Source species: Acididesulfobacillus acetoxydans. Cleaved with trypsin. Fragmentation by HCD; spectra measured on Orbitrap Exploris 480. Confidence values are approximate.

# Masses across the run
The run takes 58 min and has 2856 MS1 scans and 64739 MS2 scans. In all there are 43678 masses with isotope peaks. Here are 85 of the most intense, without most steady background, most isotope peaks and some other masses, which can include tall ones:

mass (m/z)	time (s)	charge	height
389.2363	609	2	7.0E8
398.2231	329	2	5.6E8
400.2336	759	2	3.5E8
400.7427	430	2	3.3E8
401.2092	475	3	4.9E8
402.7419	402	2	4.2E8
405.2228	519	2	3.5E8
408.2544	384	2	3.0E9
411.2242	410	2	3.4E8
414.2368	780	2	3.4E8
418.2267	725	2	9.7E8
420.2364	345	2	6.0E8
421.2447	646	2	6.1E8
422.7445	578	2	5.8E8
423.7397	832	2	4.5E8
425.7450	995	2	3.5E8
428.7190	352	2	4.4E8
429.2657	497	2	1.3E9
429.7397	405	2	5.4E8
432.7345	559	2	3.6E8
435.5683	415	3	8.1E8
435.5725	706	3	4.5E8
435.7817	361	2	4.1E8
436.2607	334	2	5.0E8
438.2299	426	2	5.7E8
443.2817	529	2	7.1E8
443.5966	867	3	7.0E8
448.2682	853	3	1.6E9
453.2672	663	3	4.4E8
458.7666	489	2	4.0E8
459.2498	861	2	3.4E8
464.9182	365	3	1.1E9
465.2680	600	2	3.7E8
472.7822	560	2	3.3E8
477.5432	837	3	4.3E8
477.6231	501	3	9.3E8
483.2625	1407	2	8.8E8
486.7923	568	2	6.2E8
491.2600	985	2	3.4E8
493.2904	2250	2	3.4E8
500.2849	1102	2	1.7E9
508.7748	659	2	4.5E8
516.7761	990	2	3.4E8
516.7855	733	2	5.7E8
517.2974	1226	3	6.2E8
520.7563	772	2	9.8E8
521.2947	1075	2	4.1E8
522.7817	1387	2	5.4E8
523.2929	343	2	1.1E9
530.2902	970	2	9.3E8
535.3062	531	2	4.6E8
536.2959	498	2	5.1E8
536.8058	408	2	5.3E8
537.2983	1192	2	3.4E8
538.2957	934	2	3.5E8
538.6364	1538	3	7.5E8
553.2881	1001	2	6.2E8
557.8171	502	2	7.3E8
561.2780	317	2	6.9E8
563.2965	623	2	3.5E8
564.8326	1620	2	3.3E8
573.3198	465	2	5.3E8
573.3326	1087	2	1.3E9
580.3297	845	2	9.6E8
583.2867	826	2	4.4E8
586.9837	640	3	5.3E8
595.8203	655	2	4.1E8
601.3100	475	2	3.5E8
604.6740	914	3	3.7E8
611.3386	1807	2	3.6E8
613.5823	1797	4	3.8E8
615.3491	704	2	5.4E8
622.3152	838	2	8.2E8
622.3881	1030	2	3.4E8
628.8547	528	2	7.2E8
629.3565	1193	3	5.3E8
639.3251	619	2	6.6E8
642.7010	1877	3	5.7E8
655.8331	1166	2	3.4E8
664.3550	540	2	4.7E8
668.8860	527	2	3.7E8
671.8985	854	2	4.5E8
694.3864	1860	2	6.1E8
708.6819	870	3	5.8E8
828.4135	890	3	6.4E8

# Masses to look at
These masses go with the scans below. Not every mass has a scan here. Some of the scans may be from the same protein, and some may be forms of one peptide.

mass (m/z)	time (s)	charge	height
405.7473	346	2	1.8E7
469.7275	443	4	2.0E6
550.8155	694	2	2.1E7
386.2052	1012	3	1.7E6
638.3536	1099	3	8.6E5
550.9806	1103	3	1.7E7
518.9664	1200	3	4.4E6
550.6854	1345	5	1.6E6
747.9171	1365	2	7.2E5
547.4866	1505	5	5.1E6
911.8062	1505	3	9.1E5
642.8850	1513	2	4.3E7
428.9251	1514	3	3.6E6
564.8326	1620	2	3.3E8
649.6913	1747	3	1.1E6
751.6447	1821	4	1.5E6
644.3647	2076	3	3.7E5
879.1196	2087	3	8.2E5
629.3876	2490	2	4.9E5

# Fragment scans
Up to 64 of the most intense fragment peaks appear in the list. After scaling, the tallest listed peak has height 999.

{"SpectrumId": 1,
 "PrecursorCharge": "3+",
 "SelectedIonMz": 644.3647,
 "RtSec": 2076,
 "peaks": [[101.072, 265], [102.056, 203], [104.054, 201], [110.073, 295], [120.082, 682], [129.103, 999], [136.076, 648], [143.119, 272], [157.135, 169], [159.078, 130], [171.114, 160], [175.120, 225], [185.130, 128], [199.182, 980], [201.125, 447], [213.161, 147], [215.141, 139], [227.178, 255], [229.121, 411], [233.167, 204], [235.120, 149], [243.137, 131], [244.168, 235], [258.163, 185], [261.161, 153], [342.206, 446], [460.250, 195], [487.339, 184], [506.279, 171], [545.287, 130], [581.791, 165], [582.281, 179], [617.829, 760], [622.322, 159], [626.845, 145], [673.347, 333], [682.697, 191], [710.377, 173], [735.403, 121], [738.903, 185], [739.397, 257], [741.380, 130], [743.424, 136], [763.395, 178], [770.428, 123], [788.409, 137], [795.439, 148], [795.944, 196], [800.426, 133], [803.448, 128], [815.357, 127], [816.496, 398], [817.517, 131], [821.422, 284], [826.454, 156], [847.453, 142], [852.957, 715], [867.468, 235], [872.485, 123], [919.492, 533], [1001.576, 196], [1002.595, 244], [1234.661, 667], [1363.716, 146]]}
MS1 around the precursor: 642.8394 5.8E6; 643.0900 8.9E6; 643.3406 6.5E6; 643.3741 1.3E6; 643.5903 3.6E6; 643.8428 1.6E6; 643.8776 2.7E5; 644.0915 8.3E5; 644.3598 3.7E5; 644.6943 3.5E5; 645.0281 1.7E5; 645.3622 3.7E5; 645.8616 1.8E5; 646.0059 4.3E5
Fragment assignments:
immonium E: 102.06
immonium M: 104.05
y1: 175.12
a2: 199.18
b2: 227.18
b3: 342.21
y4: 506.28
y11 2+: 617.83
y12-H2O 2+: 673.35
y13 2+: 738.90
y14 2+: 795.44
y14 2+ iso1: 795.94
y7: 821.42
y15 2+: 852.96
y11: 1234.66
y12: 1363.72
Match: LIDILEPTSKTVDSLMR
Match probability: 90%
Close rivals: none
Protein: Small ribosomal subunit protein uS10 (rpsJ, A0A8S0X3J1)

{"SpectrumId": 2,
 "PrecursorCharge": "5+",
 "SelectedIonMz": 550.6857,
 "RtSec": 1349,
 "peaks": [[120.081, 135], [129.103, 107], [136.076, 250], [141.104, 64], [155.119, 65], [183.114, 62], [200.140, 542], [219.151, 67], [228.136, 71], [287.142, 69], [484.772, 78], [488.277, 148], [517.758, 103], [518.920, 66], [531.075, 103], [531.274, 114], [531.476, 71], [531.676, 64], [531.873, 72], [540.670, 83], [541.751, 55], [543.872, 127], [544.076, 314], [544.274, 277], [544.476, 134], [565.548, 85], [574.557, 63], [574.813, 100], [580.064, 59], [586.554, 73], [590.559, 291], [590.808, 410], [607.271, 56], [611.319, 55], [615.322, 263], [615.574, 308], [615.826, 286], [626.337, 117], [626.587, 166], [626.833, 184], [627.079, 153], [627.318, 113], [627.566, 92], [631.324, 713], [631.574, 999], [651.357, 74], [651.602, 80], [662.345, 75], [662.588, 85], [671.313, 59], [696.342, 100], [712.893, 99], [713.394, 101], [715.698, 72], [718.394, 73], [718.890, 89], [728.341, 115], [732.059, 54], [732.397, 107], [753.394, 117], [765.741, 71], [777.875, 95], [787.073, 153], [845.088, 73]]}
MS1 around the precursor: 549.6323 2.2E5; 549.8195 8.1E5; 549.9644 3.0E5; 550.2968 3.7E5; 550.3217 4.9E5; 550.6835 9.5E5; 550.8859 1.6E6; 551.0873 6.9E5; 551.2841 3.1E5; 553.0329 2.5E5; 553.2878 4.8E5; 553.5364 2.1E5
Fragment assignments:
immonium F: 120.08
immonium Y: 136.08
a2: 200.14
b2: 228.14
y12 3+: 518.92
y9 2+: 607.27
y10 2+: 671.31
y11-CH4SO 2+: 696.34
y17 3+: 715.70
y11 2+: 728.34
y18 3+: 753.39
y12 2+: 777.88
y19 3+: 787.07
Match: NIYTILRSPHVNKDSREQFEM[+15.9949]R
Match probability: 90%
Close rivals: none
Protein: Small ribosomal subunit protein uS10 (rpsJ, A0A8S0X3J1)

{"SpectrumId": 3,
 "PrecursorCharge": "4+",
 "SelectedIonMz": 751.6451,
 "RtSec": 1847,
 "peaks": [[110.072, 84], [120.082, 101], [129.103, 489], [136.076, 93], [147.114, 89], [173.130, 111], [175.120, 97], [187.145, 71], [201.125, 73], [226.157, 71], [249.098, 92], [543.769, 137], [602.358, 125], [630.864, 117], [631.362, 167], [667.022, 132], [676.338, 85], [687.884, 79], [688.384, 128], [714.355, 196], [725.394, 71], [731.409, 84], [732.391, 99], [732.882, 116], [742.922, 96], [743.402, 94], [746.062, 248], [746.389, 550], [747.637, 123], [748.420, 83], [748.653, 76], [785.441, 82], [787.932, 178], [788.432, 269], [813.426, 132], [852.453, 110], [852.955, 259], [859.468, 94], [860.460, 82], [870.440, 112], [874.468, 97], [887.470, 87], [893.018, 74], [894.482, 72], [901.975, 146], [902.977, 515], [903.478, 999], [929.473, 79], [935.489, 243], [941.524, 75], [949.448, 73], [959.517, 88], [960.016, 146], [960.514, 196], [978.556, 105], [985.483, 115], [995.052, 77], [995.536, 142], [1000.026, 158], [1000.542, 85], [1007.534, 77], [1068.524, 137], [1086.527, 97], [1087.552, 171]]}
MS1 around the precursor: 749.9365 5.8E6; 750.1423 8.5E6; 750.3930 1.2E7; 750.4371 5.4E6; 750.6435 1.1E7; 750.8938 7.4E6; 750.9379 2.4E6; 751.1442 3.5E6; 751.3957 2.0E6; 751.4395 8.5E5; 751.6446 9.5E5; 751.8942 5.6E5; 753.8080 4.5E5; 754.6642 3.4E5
Fragment assignments:
immonium F: 120.08
immonium Y: 136.08
y1: 175.12
b10 2+: 543.77
y11 2+: 630.86
y11 2+ iso1: 631.36
y12 2+: 687.88
y12 2+ iso1: 688.38
b6: 714.36
y13-H2O 2+: 743.40
y14 2+: 787.93
y14 2+ iso1: 788.43
b7: 813.43
y15 2+: 852.45
b8: 870.44
y16 2+: 902.98
y16 2+ iso1: 903.48
y17 2+: 959.52
y17 2+ iso1: 960.02
y17 2+ iso2: 960.51
b9: 985.48
b10-H2O: 1068.52
b10: 1086.53
y20-NH3 2+: 1087.55
Match: NVRDTQVGDTITEAENPALFALPGYRR
Match probability: 90%
Close rivals: none
Protein: Elongation factor 4 (lepA, A0A8S0XA00)

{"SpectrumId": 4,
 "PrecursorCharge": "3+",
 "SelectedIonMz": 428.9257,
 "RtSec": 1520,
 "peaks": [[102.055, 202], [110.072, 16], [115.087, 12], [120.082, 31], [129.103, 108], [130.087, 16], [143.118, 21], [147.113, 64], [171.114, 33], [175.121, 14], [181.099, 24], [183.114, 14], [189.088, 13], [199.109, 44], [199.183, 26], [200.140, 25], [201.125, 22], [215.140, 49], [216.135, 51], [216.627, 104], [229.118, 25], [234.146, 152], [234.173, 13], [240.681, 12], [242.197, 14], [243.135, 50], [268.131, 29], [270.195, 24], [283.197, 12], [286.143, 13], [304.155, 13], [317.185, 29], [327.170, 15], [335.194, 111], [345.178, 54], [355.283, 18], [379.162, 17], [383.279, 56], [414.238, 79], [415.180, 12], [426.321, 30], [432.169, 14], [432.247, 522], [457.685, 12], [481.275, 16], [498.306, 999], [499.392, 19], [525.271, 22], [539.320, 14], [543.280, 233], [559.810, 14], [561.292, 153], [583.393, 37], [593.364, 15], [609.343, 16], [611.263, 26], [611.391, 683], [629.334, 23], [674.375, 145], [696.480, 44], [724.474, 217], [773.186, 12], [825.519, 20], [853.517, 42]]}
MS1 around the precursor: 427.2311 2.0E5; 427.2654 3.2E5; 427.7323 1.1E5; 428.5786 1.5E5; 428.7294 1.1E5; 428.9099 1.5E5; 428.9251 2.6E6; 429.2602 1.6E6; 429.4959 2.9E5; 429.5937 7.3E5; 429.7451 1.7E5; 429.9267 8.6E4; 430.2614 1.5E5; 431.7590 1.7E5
Fragment assignments:
immonium E: 102.06
y1-H2O: 129.10
y1-NH3: 130.09
y1: 147.11
PT-CO internal: 171.11
PT-H2O internal: 181.10
TS internal: 189.09
PT internal: 199.11
ID-CO internal: 201.13
LE-CO internal: 215.14
y2-H2O: 216.14
y4 2+: 216.63
ID internal: 229.12
y2: 234.15
a2: 242.20
LE internal: 243.14
PTS-H2O internal: 268.13
b2: 270.20
PTS internal: 286.14
y3-H2O: 317.19
y3: 335.19
a3: 355.28
b3: 383.28
y4-H2O: 414.24
y4: 432.25
b4-NH3: 481.28
b4: 498.31
y5-H2O: 543.28
y5: 561.29
a5: 583.39
b5: 611.39
y6: 674.38
a6: 696.48
b6: 724.47
a7: 825.52
b7: 853.52
Match: RLIDILEPTSK
Match probability: 99%
Close rivals: none
Protein: Small ribosomal subunit protein uS10 (rpsJ, A0A8S0X3J1)

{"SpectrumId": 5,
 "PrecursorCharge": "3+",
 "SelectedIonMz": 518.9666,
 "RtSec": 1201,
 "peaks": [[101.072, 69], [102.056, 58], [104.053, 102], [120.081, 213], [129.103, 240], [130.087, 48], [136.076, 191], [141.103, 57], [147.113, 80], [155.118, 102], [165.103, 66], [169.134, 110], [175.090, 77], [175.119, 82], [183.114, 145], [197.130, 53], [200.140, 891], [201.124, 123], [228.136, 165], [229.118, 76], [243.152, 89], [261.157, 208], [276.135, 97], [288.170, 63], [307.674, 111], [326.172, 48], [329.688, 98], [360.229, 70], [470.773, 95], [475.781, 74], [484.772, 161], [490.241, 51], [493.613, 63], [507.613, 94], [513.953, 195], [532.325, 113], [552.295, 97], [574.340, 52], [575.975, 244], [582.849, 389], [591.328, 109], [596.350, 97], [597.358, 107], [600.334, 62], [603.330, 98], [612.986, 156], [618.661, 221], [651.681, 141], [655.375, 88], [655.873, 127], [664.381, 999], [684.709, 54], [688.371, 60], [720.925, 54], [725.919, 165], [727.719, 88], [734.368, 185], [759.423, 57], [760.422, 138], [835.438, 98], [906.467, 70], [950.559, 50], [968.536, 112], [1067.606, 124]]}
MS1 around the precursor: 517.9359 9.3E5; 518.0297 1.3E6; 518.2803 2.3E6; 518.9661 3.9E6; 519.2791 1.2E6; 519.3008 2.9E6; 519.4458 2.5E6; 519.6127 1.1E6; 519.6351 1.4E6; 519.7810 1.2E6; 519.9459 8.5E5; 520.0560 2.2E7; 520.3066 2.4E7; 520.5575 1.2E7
Fragment assignments:
y1-H2O: 129.10
y1-NH3: 130.09
immonium Y: 136.08
y1: 147.11
a2: 200.14
b2: 228.14
y2: 261.16
y3: 360.23
y8 2+: 475.78
y9 2+: 532.33
y10-NH3 2+: 574.34
y10 2+: 582.85
y11-H2O 2+: 655.38
y11-NH3 2+: 655.87
y11 2+: 664.38
y12 2+: 720.93
y8: 950.56
Match: NIYTILRSPHVNK
Match probability: 99%
Close rivals: none
Protein: Small ribosomal subunit protein uS10 (rpsJ, A0A8S0X3J1)

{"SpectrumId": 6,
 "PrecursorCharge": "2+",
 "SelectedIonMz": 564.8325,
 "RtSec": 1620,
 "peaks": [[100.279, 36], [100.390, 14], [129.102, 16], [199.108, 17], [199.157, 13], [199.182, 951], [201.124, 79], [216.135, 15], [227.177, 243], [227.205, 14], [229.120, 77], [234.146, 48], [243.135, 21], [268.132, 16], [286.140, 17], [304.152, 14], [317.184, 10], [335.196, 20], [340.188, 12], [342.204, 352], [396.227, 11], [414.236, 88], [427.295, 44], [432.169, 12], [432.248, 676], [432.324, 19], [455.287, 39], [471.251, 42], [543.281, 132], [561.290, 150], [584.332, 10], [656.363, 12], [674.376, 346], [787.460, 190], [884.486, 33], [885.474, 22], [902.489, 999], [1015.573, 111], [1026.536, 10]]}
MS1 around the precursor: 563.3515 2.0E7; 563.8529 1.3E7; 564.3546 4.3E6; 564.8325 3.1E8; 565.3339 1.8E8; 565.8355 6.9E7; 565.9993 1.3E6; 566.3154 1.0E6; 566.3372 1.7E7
Compared with scan 4, this peptide measures about 156.10 Da lighter. Recurring here: that scan's y2, y3, y4, y5 and y6. Shifted by that mass: that scan's b3 to 227.18 (b2 here), b4 to 342.20 (b3 here), b5 to 455.29 (b4 here).
Fragment assignments:
y1-H2O: 129.10
PT internal: 199.11
a2: 199.18
ID-CO internal: 201.12
y2-H2O: 216.14
b2: 227.18
ID internal: 229.12
y2: 234.15
LE internal: 243.14
PTS-H2O internal: 268.13
PTS internal: 286.14
y3-H2O: 317.18
y3: 335.20
LEP internal: 340.19
b3: 342.20
y4-H2O: 414.24
a4: 427.30
y4: 432.25
b4: 455.29
DILE internal: 471.25
y5-H2O: 543.28
y5: 561.29
y6-H2O: 656.36
y6: 674.38
y7: 787.46
y8: 902.49
y9: 1015.57
Match: LIDILEPTSK
Match probability: 99%
Close rivals: none
Protein: Small ribosomal subunit protein uS10 (rpsJ, A0A8S0X3J1)

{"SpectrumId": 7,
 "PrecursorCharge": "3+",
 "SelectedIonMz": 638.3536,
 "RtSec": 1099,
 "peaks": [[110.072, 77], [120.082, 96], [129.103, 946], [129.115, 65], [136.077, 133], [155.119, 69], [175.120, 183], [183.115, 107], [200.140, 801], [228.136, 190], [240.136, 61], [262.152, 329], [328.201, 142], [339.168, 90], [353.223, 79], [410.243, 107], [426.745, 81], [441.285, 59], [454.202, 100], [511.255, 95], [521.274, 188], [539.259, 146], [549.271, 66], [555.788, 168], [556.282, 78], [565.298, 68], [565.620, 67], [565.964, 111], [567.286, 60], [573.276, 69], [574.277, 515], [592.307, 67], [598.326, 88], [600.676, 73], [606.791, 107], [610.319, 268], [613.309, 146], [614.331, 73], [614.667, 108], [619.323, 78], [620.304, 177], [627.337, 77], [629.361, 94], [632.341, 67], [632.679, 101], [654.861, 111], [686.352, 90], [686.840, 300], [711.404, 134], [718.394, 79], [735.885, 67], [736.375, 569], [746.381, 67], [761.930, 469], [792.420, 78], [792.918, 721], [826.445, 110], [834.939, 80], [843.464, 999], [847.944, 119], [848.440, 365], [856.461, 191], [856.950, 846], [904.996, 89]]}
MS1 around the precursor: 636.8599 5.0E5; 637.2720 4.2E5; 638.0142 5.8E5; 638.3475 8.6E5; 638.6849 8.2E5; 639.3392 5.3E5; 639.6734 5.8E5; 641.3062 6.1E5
Relative to scan 5, the neutral mass is about 358.16 Da heavier. Shared peaks include scan 5's b2. Moved by the same mass, divided by the ion's charge: scan 5's y2 to 619.32 (y5 here), y3 to 718.39 (y6 here), y8 2+ to 654.86 (y11 2+ here), y9 2+ to 711.40 (y12 2+ here), y10 2+ to 761.93 (y13 2+ here).
Fragment assignments:
immonium H: 110.07
immonium R: 129.12
immonium Y: 136.08
y1: 175.12
a2: 200.14
b2: 228.14
y2: 262.15
b10 2+: 598.33
y5: 619.32
prec-H2O 3+: 632.34
prec-NH3 3+: 632.68
y11 2+: 654.86
y12 2+: 711.40
y6: 718.39
y13 2+: 761.93
b14 2+: 826.45
y14-NH3 2+: 834.94
y14 2+: 843.46
Match: NIYTILRSPHVNKDSR
Match probability: 99%
Close rivals: none
Protein: Small ribosomal subunit protein uS10 (rpsJ, A0A8S0X3J1)

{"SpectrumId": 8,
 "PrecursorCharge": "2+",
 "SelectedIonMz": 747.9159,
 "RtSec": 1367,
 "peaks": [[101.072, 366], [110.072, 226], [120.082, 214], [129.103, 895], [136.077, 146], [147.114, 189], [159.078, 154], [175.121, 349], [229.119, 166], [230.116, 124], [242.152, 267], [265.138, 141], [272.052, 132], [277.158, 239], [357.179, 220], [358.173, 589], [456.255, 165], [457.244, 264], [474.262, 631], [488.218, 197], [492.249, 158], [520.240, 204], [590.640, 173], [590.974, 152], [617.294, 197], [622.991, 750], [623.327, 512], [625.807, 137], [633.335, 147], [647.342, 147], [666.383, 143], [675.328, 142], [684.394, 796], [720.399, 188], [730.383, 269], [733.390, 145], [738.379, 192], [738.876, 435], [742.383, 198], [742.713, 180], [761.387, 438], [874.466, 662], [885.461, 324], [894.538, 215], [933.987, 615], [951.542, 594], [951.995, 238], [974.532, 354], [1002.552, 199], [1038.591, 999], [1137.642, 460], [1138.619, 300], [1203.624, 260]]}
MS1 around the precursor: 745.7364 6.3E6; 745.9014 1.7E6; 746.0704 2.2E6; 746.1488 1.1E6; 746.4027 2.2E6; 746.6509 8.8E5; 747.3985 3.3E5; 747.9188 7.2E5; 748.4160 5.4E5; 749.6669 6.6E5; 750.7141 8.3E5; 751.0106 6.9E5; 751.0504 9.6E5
Fragment assignments:
immonium Q: 101.07
y1-H2O: 129.10
y1: 147.11
b2: 159.08
b3: 230.12
b4: 358.17
y4-H2O: 456.26
b5: 457.24
y4: 474.26
y6-H2O: 666.38
y6: 684.39
y8: 894.54
y9: 951.54
y10: 1038.59
y11: 1137.64
Match: TGAQVSGPIPLPTEK
Match probability: 99%
Close rivals: none
Protein: Small ribosomal subunit protein uS10 (rpsJ, A0A8S0X3J1)

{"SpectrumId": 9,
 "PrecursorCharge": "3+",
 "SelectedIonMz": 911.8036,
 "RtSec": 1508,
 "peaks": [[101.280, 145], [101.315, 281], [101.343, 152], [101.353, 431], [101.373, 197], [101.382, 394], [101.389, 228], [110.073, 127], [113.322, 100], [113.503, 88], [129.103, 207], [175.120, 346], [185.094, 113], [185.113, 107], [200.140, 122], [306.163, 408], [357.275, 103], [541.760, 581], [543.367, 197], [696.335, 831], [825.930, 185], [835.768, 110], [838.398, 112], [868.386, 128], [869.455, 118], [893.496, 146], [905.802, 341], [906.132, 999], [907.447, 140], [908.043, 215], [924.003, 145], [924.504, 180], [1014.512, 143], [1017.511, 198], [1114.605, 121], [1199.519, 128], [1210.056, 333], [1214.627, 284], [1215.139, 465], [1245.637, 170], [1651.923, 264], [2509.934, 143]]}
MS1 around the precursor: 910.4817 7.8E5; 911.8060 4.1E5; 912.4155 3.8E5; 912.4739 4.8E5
Fragment assignments:
immonium H: 110.07
y1: 175.12
a2: 200.14
y2: 306.16
y8 2+: 541.76
y13 2+: 838.40
prec-H2O 3+: 905.80
prec-NH3 3+: 906.13
b20 2+: 1214.63
b20 2+ iso1: 1215.14
b14: 1651.92
Match: NIYTILRSPHVNKDSREQFEMR
Match probability: 60%
Close rivals: none
Protein: Small ribosomal subunit protein uS10 (rpsJ, A0A8S0X3J1), if the peptide is right

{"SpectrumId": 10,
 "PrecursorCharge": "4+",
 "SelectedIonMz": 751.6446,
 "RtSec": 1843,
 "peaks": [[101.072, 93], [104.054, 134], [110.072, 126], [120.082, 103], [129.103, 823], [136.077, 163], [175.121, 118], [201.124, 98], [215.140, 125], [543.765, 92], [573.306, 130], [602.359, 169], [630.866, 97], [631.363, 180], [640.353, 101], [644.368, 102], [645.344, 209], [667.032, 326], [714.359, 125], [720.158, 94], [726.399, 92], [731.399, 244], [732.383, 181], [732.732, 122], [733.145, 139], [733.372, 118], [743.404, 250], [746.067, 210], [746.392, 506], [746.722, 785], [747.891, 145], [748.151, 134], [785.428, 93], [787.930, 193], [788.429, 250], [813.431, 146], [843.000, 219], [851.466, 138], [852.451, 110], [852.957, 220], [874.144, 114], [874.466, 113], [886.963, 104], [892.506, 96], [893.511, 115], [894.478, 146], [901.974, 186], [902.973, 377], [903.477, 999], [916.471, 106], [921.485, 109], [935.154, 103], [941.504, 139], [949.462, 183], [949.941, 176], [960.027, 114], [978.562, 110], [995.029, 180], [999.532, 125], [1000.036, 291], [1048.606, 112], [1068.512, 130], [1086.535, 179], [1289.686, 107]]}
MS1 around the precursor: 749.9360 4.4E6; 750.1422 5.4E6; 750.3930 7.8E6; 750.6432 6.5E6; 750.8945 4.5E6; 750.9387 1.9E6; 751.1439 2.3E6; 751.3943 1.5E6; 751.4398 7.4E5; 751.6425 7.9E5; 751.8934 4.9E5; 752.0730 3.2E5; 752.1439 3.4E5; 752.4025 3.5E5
The same precursor as scan 3 and at about the same time. The peaks in common include scan 3's b7, b10, b10 2+, y1, y11 2+, y14 2+, y15 2+ and y16 2+.
Fragment assignments:
immonium Q: 101.07
immonium F: 120.08
immonium Y: 136.08
y1: 175.12
b10 2+: 543.77
y11 2+: 630.87
b6: 714.36
y13-H2O 2+: 743.40
a7: 785.43
y14 2+: 787.93
y14 2+ iso1: 788.43
b7: 813.43
y15 2+: 852.45
y15 2+ iso1: 852.96
y16-NH3 2+: 894.48
y16 2+: 902.97
b10-H2O: 1068.51
b10: 1086.54
Match: NVRDTQVGDTITEAENPALFALPGYRR
Match probability: 90%
Close rivals: none
Protein: Elongation factor 4 (lepA, A0A8S0XA00)

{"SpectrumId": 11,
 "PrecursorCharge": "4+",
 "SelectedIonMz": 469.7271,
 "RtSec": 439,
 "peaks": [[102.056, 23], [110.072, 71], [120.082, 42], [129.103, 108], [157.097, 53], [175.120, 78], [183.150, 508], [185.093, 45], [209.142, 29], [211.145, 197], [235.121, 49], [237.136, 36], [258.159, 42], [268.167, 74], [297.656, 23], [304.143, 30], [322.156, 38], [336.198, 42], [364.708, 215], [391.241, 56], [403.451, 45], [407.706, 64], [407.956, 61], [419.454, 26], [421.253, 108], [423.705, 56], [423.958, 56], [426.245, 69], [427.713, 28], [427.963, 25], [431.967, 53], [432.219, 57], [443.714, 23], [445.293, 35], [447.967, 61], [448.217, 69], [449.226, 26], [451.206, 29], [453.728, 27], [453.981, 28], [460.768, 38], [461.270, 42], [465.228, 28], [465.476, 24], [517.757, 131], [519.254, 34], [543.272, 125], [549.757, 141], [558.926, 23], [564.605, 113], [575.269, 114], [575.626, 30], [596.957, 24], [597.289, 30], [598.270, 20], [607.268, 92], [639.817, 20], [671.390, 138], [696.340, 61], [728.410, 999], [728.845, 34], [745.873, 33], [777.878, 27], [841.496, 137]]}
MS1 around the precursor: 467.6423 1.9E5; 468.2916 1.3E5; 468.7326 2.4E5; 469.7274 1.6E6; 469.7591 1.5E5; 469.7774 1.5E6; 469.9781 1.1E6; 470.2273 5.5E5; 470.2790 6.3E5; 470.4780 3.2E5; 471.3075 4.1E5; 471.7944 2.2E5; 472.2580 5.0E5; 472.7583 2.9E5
Fragment assignments:
immonium E: 102.06
immonium H: 110.07
immonium F: 120.08
a2: 157.10
y1: 175.12
b2: 185.09
y2-CH4SO: 258.16
b3-H2O: 304.14
b3: 322.16
y13 4+: 423.71
y13 4+ iso1: 423.96
y14 4+: 447.97
y14 4+ iso1: 448.22
prec-CH4SO 4+: 453.73
prec-CH4SO 4+ iso1: 453.98
prec-H2O 4+: 465.23
prec-NH3 4+: 465.48
y8-CH4SO 2+: 517.76
y8 2+: 549.76
y13 3+: 564.61
y9-CH4SO 2+: 575.27
y14 3+: 596.96
y14 3+ iso1: 597.29
y4: 598.27
y9 2+: 607.27
b11 2+: 639.82
b13 2+: 777.88
Match: SPHVNKDSREQFEM[+15.9949]R
Match probability: 99%
Close rivals: none
Protein: Small ribosomal subunit protein uS10 (rpsJ, A0A8S0X3J1)

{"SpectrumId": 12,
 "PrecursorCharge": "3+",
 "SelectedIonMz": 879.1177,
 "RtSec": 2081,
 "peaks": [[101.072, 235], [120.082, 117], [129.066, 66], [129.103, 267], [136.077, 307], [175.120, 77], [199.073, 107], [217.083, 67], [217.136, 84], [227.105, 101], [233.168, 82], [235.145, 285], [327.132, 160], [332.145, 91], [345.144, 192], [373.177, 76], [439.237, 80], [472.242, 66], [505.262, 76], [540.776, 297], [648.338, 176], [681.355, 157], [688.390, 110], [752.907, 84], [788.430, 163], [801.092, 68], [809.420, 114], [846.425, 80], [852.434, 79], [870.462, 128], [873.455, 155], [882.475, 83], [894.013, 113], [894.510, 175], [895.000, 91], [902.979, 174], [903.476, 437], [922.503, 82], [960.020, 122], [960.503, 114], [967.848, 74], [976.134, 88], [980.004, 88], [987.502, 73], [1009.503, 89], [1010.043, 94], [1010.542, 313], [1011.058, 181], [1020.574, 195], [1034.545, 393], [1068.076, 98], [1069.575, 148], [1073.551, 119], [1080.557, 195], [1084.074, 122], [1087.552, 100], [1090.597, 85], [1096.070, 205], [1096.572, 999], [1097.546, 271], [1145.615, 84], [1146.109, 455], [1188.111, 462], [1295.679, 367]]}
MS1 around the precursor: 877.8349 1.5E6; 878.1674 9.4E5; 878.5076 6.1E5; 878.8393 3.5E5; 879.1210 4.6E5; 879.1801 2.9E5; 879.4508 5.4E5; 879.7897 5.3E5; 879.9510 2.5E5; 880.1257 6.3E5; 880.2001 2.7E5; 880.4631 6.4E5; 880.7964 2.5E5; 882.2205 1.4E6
Fragment assignments:
immonium Q: 101.07
immonium F: 120.08
immonium Y: 136.08
y1: 175.12
b2-H2O: 199.07
b2: 217.08
b3-H2O: 327.13
b3: 345.14
VGDT internal: 373.18
y12 2+: 688.39
y13 2+: 752.91
y14 2+: 788.43
prec-NH3 3+: 873.46
y16 2+: 903.48
y17 2+: 960.02
y18 2+: 1010.54
y19 2+: 1068.08
y20-H2O 2+: 1087.55
y20 2+: 1096.57
y21 2+: 1146.11
Match: DTQVGDTITEAEN[+0.9840]PALFALPGYRR
Match probability: 60%
Close rivals: none
Protein: Elongation factor 4 (lepA, A0A8S0XA00), if the peptide is right

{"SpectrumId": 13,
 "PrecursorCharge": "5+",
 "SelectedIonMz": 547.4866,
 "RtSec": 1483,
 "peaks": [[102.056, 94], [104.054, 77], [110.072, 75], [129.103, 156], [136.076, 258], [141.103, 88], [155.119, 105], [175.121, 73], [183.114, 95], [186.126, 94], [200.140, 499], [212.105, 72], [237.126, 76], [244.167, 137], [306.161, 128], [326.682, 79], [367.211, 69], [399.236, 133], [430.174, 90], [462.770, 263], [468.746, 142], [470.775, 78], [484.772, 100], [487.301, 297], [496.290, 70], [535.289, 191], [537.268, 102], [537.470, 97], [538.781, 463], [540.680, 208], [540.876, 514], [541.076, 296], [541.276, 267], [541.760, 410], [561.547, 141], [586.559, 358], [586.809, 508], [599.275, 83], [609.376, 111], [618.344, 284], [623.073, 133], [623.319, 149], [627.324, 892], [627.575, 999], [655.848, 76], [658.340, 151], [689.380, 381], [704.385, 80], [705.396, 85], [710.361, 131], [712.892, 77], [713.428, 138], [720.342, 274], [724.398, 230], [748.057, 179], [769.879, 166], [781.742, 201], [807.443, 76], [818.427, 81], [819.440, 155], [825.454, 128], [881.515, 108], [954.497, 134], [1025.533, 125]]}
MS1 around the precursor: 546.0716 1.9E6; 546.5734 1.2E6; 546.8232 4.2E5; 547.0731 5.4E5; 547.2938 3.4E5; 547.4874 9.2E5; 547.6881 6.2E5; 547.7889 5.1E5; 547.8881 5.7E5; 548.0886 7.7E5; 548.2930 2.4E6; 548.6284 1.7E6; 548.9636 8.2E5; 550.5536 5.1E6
Relative to scan 2, this peptide measures about 16.00 Da lighter. Shifted by that mass, divided by the ion's charge: that scan's y9 2+ to 599.28, y11 2+ to 720.34, y12 2+ to 769.88, y17 3+ to 710.36, y18 3+ to 748.06.
Fragment assignments:
immonium E: 102.06
immonium M: 104.05
immonium H: 110.07
immonium Y: 136.08
y1: 175.12
a2: 200.14
y2: 306.16
y8 2+: 541.76
y9 2+: 599.28
y17 3+: 710.36
y11 2+: 720.34
y18 3+: 748.06
y12 2+: 769.88
y19 3+: 781.74
Match: NIYTILRSPHVNKDSREQFEMR
Match probability: 90%
Close rivals: none
Protein: Small ribosomal subunit protein uS10 (rpsJ, A0A8S0X3J1)
Probable second peptide in the scan: RIEPLDTEAMAQIR (3+, m/z 548.29): b3 399.24, y4 487.30, b4 496.29, b5 609.38, y5 618.34, y6 689.38, b6 724.40, y7 818.43, b7 825.45, b8 954.50, b9 1025.53

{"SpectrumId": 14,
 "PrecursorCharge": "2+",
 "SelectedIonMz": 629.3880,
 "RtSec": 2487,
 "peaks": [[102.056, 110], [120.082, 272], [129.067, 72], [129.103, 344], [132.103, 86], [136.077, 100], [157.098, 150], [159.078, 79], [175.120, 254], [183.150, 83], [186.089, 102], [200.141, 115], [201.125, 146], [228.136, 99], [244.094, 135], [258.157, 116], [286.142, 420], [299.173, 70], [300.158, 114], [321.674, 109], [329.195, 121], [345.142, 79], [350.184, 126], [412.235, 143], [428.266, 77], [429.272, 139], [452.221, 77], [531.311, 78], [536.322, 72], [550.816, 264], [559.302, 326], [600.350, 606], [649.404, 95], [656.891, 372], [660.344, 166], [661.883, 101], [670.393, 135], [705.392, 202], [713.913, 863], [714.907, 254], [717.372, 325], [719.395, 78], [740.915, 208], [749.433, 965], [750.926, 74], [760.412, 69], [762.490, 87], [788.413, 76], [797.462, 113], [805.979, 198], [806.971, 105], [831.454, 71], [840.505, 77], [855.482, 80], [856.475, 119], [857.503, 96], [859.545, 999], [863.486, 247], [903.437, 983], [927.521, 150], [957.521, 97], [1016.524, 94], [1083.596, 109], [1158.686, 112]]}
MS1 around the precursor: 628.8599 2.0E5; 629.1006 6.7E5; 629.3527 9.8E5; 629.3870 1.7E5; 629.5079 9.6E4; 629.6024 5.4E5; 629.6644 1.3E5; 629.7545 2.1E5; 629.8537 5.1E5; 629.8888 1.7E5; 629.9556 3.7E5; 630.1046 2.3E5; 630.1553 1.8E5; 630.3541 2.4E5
Fragment assignments:
immonium E: 102.06
immonium F: 120.08
a2: 129.10
b2: 157.10
y1: 175.12
b3: 286.14
GEL internal: 300.16
y4: 536.32
y5: 649.40
y6: 762.49
y7: 859.55
y10: 1158.69
Match: VGELPLLFTIR
Match probability: 99%
Close rivals: none
Protein: 3-dehydroquinate dehydratase (aroD, A0A8S0WG52)
Probable second peptide in the scan: RTPGFTGADLANLVNEAALLSARR (4+, m/z 629.10): b2 258.16, b4 412.24, b5 559.30, b7 717.37, b8 788.41, b9 903.44, b10 1016.52

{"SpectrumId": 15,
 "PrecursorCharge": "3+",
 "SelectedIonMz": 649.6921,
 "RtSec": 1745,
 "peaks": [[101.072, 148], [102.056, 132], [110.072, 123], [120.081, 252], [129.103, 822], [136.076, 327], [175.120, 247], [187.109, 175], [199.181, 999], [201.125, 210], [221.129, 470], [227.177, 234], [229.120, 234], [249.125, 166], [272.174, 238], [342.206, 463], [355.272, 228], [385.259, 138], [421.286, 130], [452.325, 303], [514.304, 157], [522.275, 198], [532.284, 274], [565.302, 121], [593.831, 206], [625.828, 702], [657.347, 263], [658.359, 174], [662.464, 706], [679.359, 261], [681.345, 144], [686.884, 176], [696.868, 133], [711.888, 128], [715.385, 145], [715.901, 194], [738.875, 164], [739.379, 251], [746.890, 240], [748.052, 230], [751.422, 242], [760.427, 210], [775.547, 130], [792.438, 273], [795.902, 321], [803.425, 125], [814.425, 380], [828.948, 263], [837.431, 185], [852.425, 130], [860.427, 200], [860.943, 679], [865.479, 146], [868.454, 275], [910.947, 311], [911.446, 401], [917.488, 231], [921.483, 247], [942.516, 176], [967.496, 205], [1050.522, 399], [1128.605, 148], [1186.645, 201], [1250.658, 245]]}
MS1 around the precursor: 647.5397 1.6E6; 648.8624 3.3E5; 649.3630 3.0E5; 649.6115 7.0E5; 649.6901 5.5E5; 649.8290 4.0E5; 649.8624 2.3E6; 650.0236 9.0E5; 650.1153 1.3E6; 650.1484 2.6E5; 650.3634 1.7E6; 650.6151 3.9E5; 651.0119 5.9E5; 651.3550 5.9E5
Against scan 1, this peptide measures about 15.98 Da heavier. The peaks in common include scan 1's b2, b3 and y1. Shifted by that mass, divided by the ion's charge: scan 1's y11 to 1250.66, y11 2+ to 625.83, y13 2+ to 746.89, y14 2+ to 803.43, y15 2+ to 860.94.
Fragment assignments:
immonium E: 102.06
y1: 175.12
a2: 199.18
b2: 227.18
b3: 342.21
y4: 522.28
y11-CH4SO 2+: 593.83
y11 2+: 625.83
y12-H2O 2+: 681.35
y13 2+: 746.89
y14 2+: 803.43
y15-CH4SO 2+: 828.95
y15-NH3 2+: 852.43
y15 2+: 860.94
y16 2+: 917.49
y11-CH4SO: 1186.65
y11: 1250.66
Match: LIDILEPTSKTVDSLM[+15.9949]R
Match probability: 90%
Close rivals: none
Protein: Small ribosomal subunit protein uS10 (rpsJ, A0A8S0X3J1)
Probable second peptide in the scan: KLLPPIITENYGQWKYHEIPR (4+, m/z 649.61): y2 272.17, b3 355.27, y3 385.26, b4 452.33, y4 514.30, b6 662.46, b7 775.55, y6 814.43, y7 942.52, y8 1128.61

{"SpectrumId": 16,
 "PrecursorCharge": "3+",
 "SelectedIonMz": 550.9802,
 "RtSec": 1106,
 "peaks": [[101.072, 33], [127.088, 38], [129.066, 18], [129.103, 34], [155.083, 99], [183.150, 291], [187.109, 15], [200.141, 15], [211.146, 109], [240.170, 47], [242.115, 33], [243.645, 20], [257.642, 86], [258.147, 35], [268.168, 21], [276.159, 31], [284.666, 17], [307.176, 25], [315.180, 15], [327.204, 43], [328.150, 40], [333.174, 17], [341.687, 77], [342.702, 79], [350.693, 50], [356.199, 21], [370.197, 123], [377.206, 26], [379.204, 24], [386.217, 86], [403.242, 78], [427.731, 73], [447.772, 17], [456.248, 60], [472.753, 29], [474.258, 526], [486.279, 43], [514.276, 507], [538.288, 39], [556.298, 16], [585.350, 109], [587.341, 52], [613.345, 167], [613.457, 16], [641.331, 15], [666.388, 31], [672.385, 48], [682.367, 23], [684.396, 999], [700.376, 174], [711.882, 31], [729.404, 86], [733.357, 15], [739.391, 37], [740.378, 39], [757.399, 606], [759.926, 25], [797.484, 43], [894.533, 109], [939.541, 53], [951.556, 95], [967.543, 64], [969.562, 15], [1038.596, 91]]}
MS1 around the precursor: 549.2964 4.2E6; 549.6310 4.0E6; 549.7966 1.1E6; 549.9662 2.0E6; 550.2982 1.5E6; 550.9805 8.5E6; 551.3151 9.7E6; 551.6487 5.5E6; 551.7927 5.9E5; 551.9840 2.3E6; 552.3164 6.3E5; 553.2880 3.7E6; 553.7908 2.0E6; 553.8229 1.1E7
Relative to scan 8, this peptide measures about 156.10 Da heavier. Recurring here: scan 8's y4, y6, y8, y9 and y10. Shifted by that mass: that scan's b2 to 315.18 (b3 here), b3 to 386.22 (b4 here), b4 to 514.28 (b5 here), b5 to 613.35 (b6 here).
Fragment assignments:
immonium Q: 101.07
GP-CO internal: 127.09
GA internal: 129.07
y1-H2O: 129.10
GP internal: 155.08
PI-CO internal: 183.15
VS internal: 187.11
PI internal: 211.15
SGP internal: 242.12
b5 2+: 257.64
y2-H2O: 258.15
GPI internal: 268.17
y2: 276.16
b6 2+: 307.18
b3: 315.18
PTE internal: 328.15
b7-H2O 2+: 341.69
y6 2+: 342.70
b7 2+: 350.69
b8-H2O 2+: 370.20
y3: 377.21
b8 2+: 379.20
b4: 386.22
b9 2+: 427.73
y8 2+: 447.77
y4-H2O: 456.25
y4: 474.26
a5: 486.28
b5: 514.28
PLPTE internal: 538.29
a6: 585.35
y5: 587.34
b6: 613.35
y6-H2O: 666.39
a7: 672.39
b7-H2O: 682.37
y6: 684.40
b7: 700.38
a8: 729.40
b8-H2O: 739.39
b8-NH3: 740.38
b8: 757.40
y7: 797.48
y8: 894.53
a10: 939.54
y9: 951.56
b10: 967.54
y10: 1038.60
Match: RTGAQVSGPIPLPTEK
Match probability: 99%
Close rivals: none
Protein: Small ribosomal subunit protein uS10 (rpsJ, A0A8S0X3J1)

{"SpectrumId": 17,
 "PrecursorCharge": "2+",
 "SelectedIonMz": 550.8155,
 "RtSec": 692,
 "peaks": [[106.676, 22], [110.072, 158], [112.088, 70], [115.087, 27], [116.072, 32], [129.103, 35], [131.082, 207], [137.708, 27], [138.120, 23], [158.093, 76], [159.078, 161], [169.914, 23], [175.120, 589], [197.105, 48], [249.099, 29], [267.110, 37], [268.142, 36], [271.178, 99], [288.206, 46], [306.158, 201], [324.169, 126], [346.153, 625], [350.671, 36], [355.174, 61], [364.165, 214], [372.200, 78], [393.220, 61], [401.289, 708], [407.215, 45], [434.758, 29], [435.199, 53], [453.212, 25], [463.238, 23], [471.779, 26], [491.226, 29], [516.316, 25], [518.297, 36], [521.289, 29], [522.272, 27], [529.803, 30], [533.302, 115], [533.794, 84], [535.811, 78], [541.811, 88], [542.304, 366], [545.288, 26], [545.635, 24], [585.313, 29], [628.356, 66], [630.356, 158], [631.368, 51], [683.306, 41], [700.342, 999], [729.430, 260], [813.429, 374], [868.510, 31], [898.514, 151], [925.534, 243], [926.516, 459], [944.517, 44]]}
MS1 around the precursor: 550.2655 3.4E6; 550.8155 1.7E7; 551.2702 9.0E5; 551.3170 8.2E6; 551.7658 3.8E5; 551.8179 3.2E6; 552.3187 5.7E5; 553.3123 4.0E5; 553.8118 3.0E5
Fragment assignments:
immonium R-NH3: 112.09
a2: 131.08
y1-NH3: 158.09
b2: 159.08
y1: 175.12
y2-NH3: 271.18
y2: 288.21
b7 2+: 350.67
b4-NH3: 355.17
b4: 372.20
y3: 401.29
b8 2+: 407.22
y7-NH3 2+: 434.76
y8 2+: 471.78
y4: 516.32
prec-H2O 2+: 541.81
prec-NH3 2+: 542.30
b6: 585.31
y5: 630.36
b7-NH3: 683.31
b7: 700.34
y6: 729.43
b8: 813.43
y7-NH3: 868.51
a9: 898.51
y8-NH3: 925.53
b9: 926.52
Match: SAGRVNDLIR
Match probability: 99%
Close rivals: none
Protein: CobQ/CobB/MinD/ParA nucleotide binding domain protein (DEACI_0223, A0A8S0X144)

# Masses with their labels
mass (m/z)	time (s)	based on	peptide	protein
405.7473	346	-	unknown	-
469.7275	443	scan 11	SPHVNKDSREQFEM[+15.9949]R	rpsJ
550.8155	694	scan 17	SAGRVNDLIR	CobQ/CobB/MinD/ParA nucleotide binding domain protein (A0A8S0X144)
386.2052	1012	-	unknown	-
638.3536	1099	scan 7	NIYTILRSPHVNKDSR	rpsJ
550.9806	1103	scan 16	RTGAQVSGPIPLPTEK	rpsJ
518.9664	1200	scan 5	NIYTILRSPHVNK	rpsJ
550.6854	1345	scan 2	NIYTILRSPHVNKDSREQFEM[+15.9949]R	rpsJ
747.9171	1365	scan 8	TGAQVSGPIPLPTEK	rpsJ
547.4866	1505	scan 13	NIYTILRSPHVNKDSREQFEMR	rpsJ
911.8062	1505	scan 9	NIYTILRSPHVNKDSREQFEMR (uncertain)	rpsJ, if the peptide is right
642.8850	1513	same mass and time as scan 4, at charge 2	RLIDILEPTSK	rpsJ
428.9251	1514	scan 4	RLIDILEPTSK	rpsJ
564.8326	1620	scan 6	LIDILEPTSK	rpsJ
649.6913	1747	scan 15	LIDILEPTSKTVDSLM[+15.9949]R	rpsJ
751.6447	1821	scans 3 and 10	NVRDTQVGDTITEAENPALFALPGYRR	lepA
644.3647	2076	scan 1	LIDILEPTSKTVDSLMR	rpsJ
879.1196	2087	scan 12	DTQVGDTITEAEN[+0.9840]PALFALPGYRR (uncertain)	lepA, if the peptide is right
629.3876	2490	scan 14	VGELPLLFTIR	aroD

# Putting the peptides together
- Scans 1, 2, 4, 5, 6, 7, 8, 11, 13, 15 and 16: 9 peptides of Small ribosomal subunit protein uS10 (rpsJ, A0A8S0X3J1). These scans cover residues 30-67 and 71-88 of its 101 residues. Scan 9 may belong here too.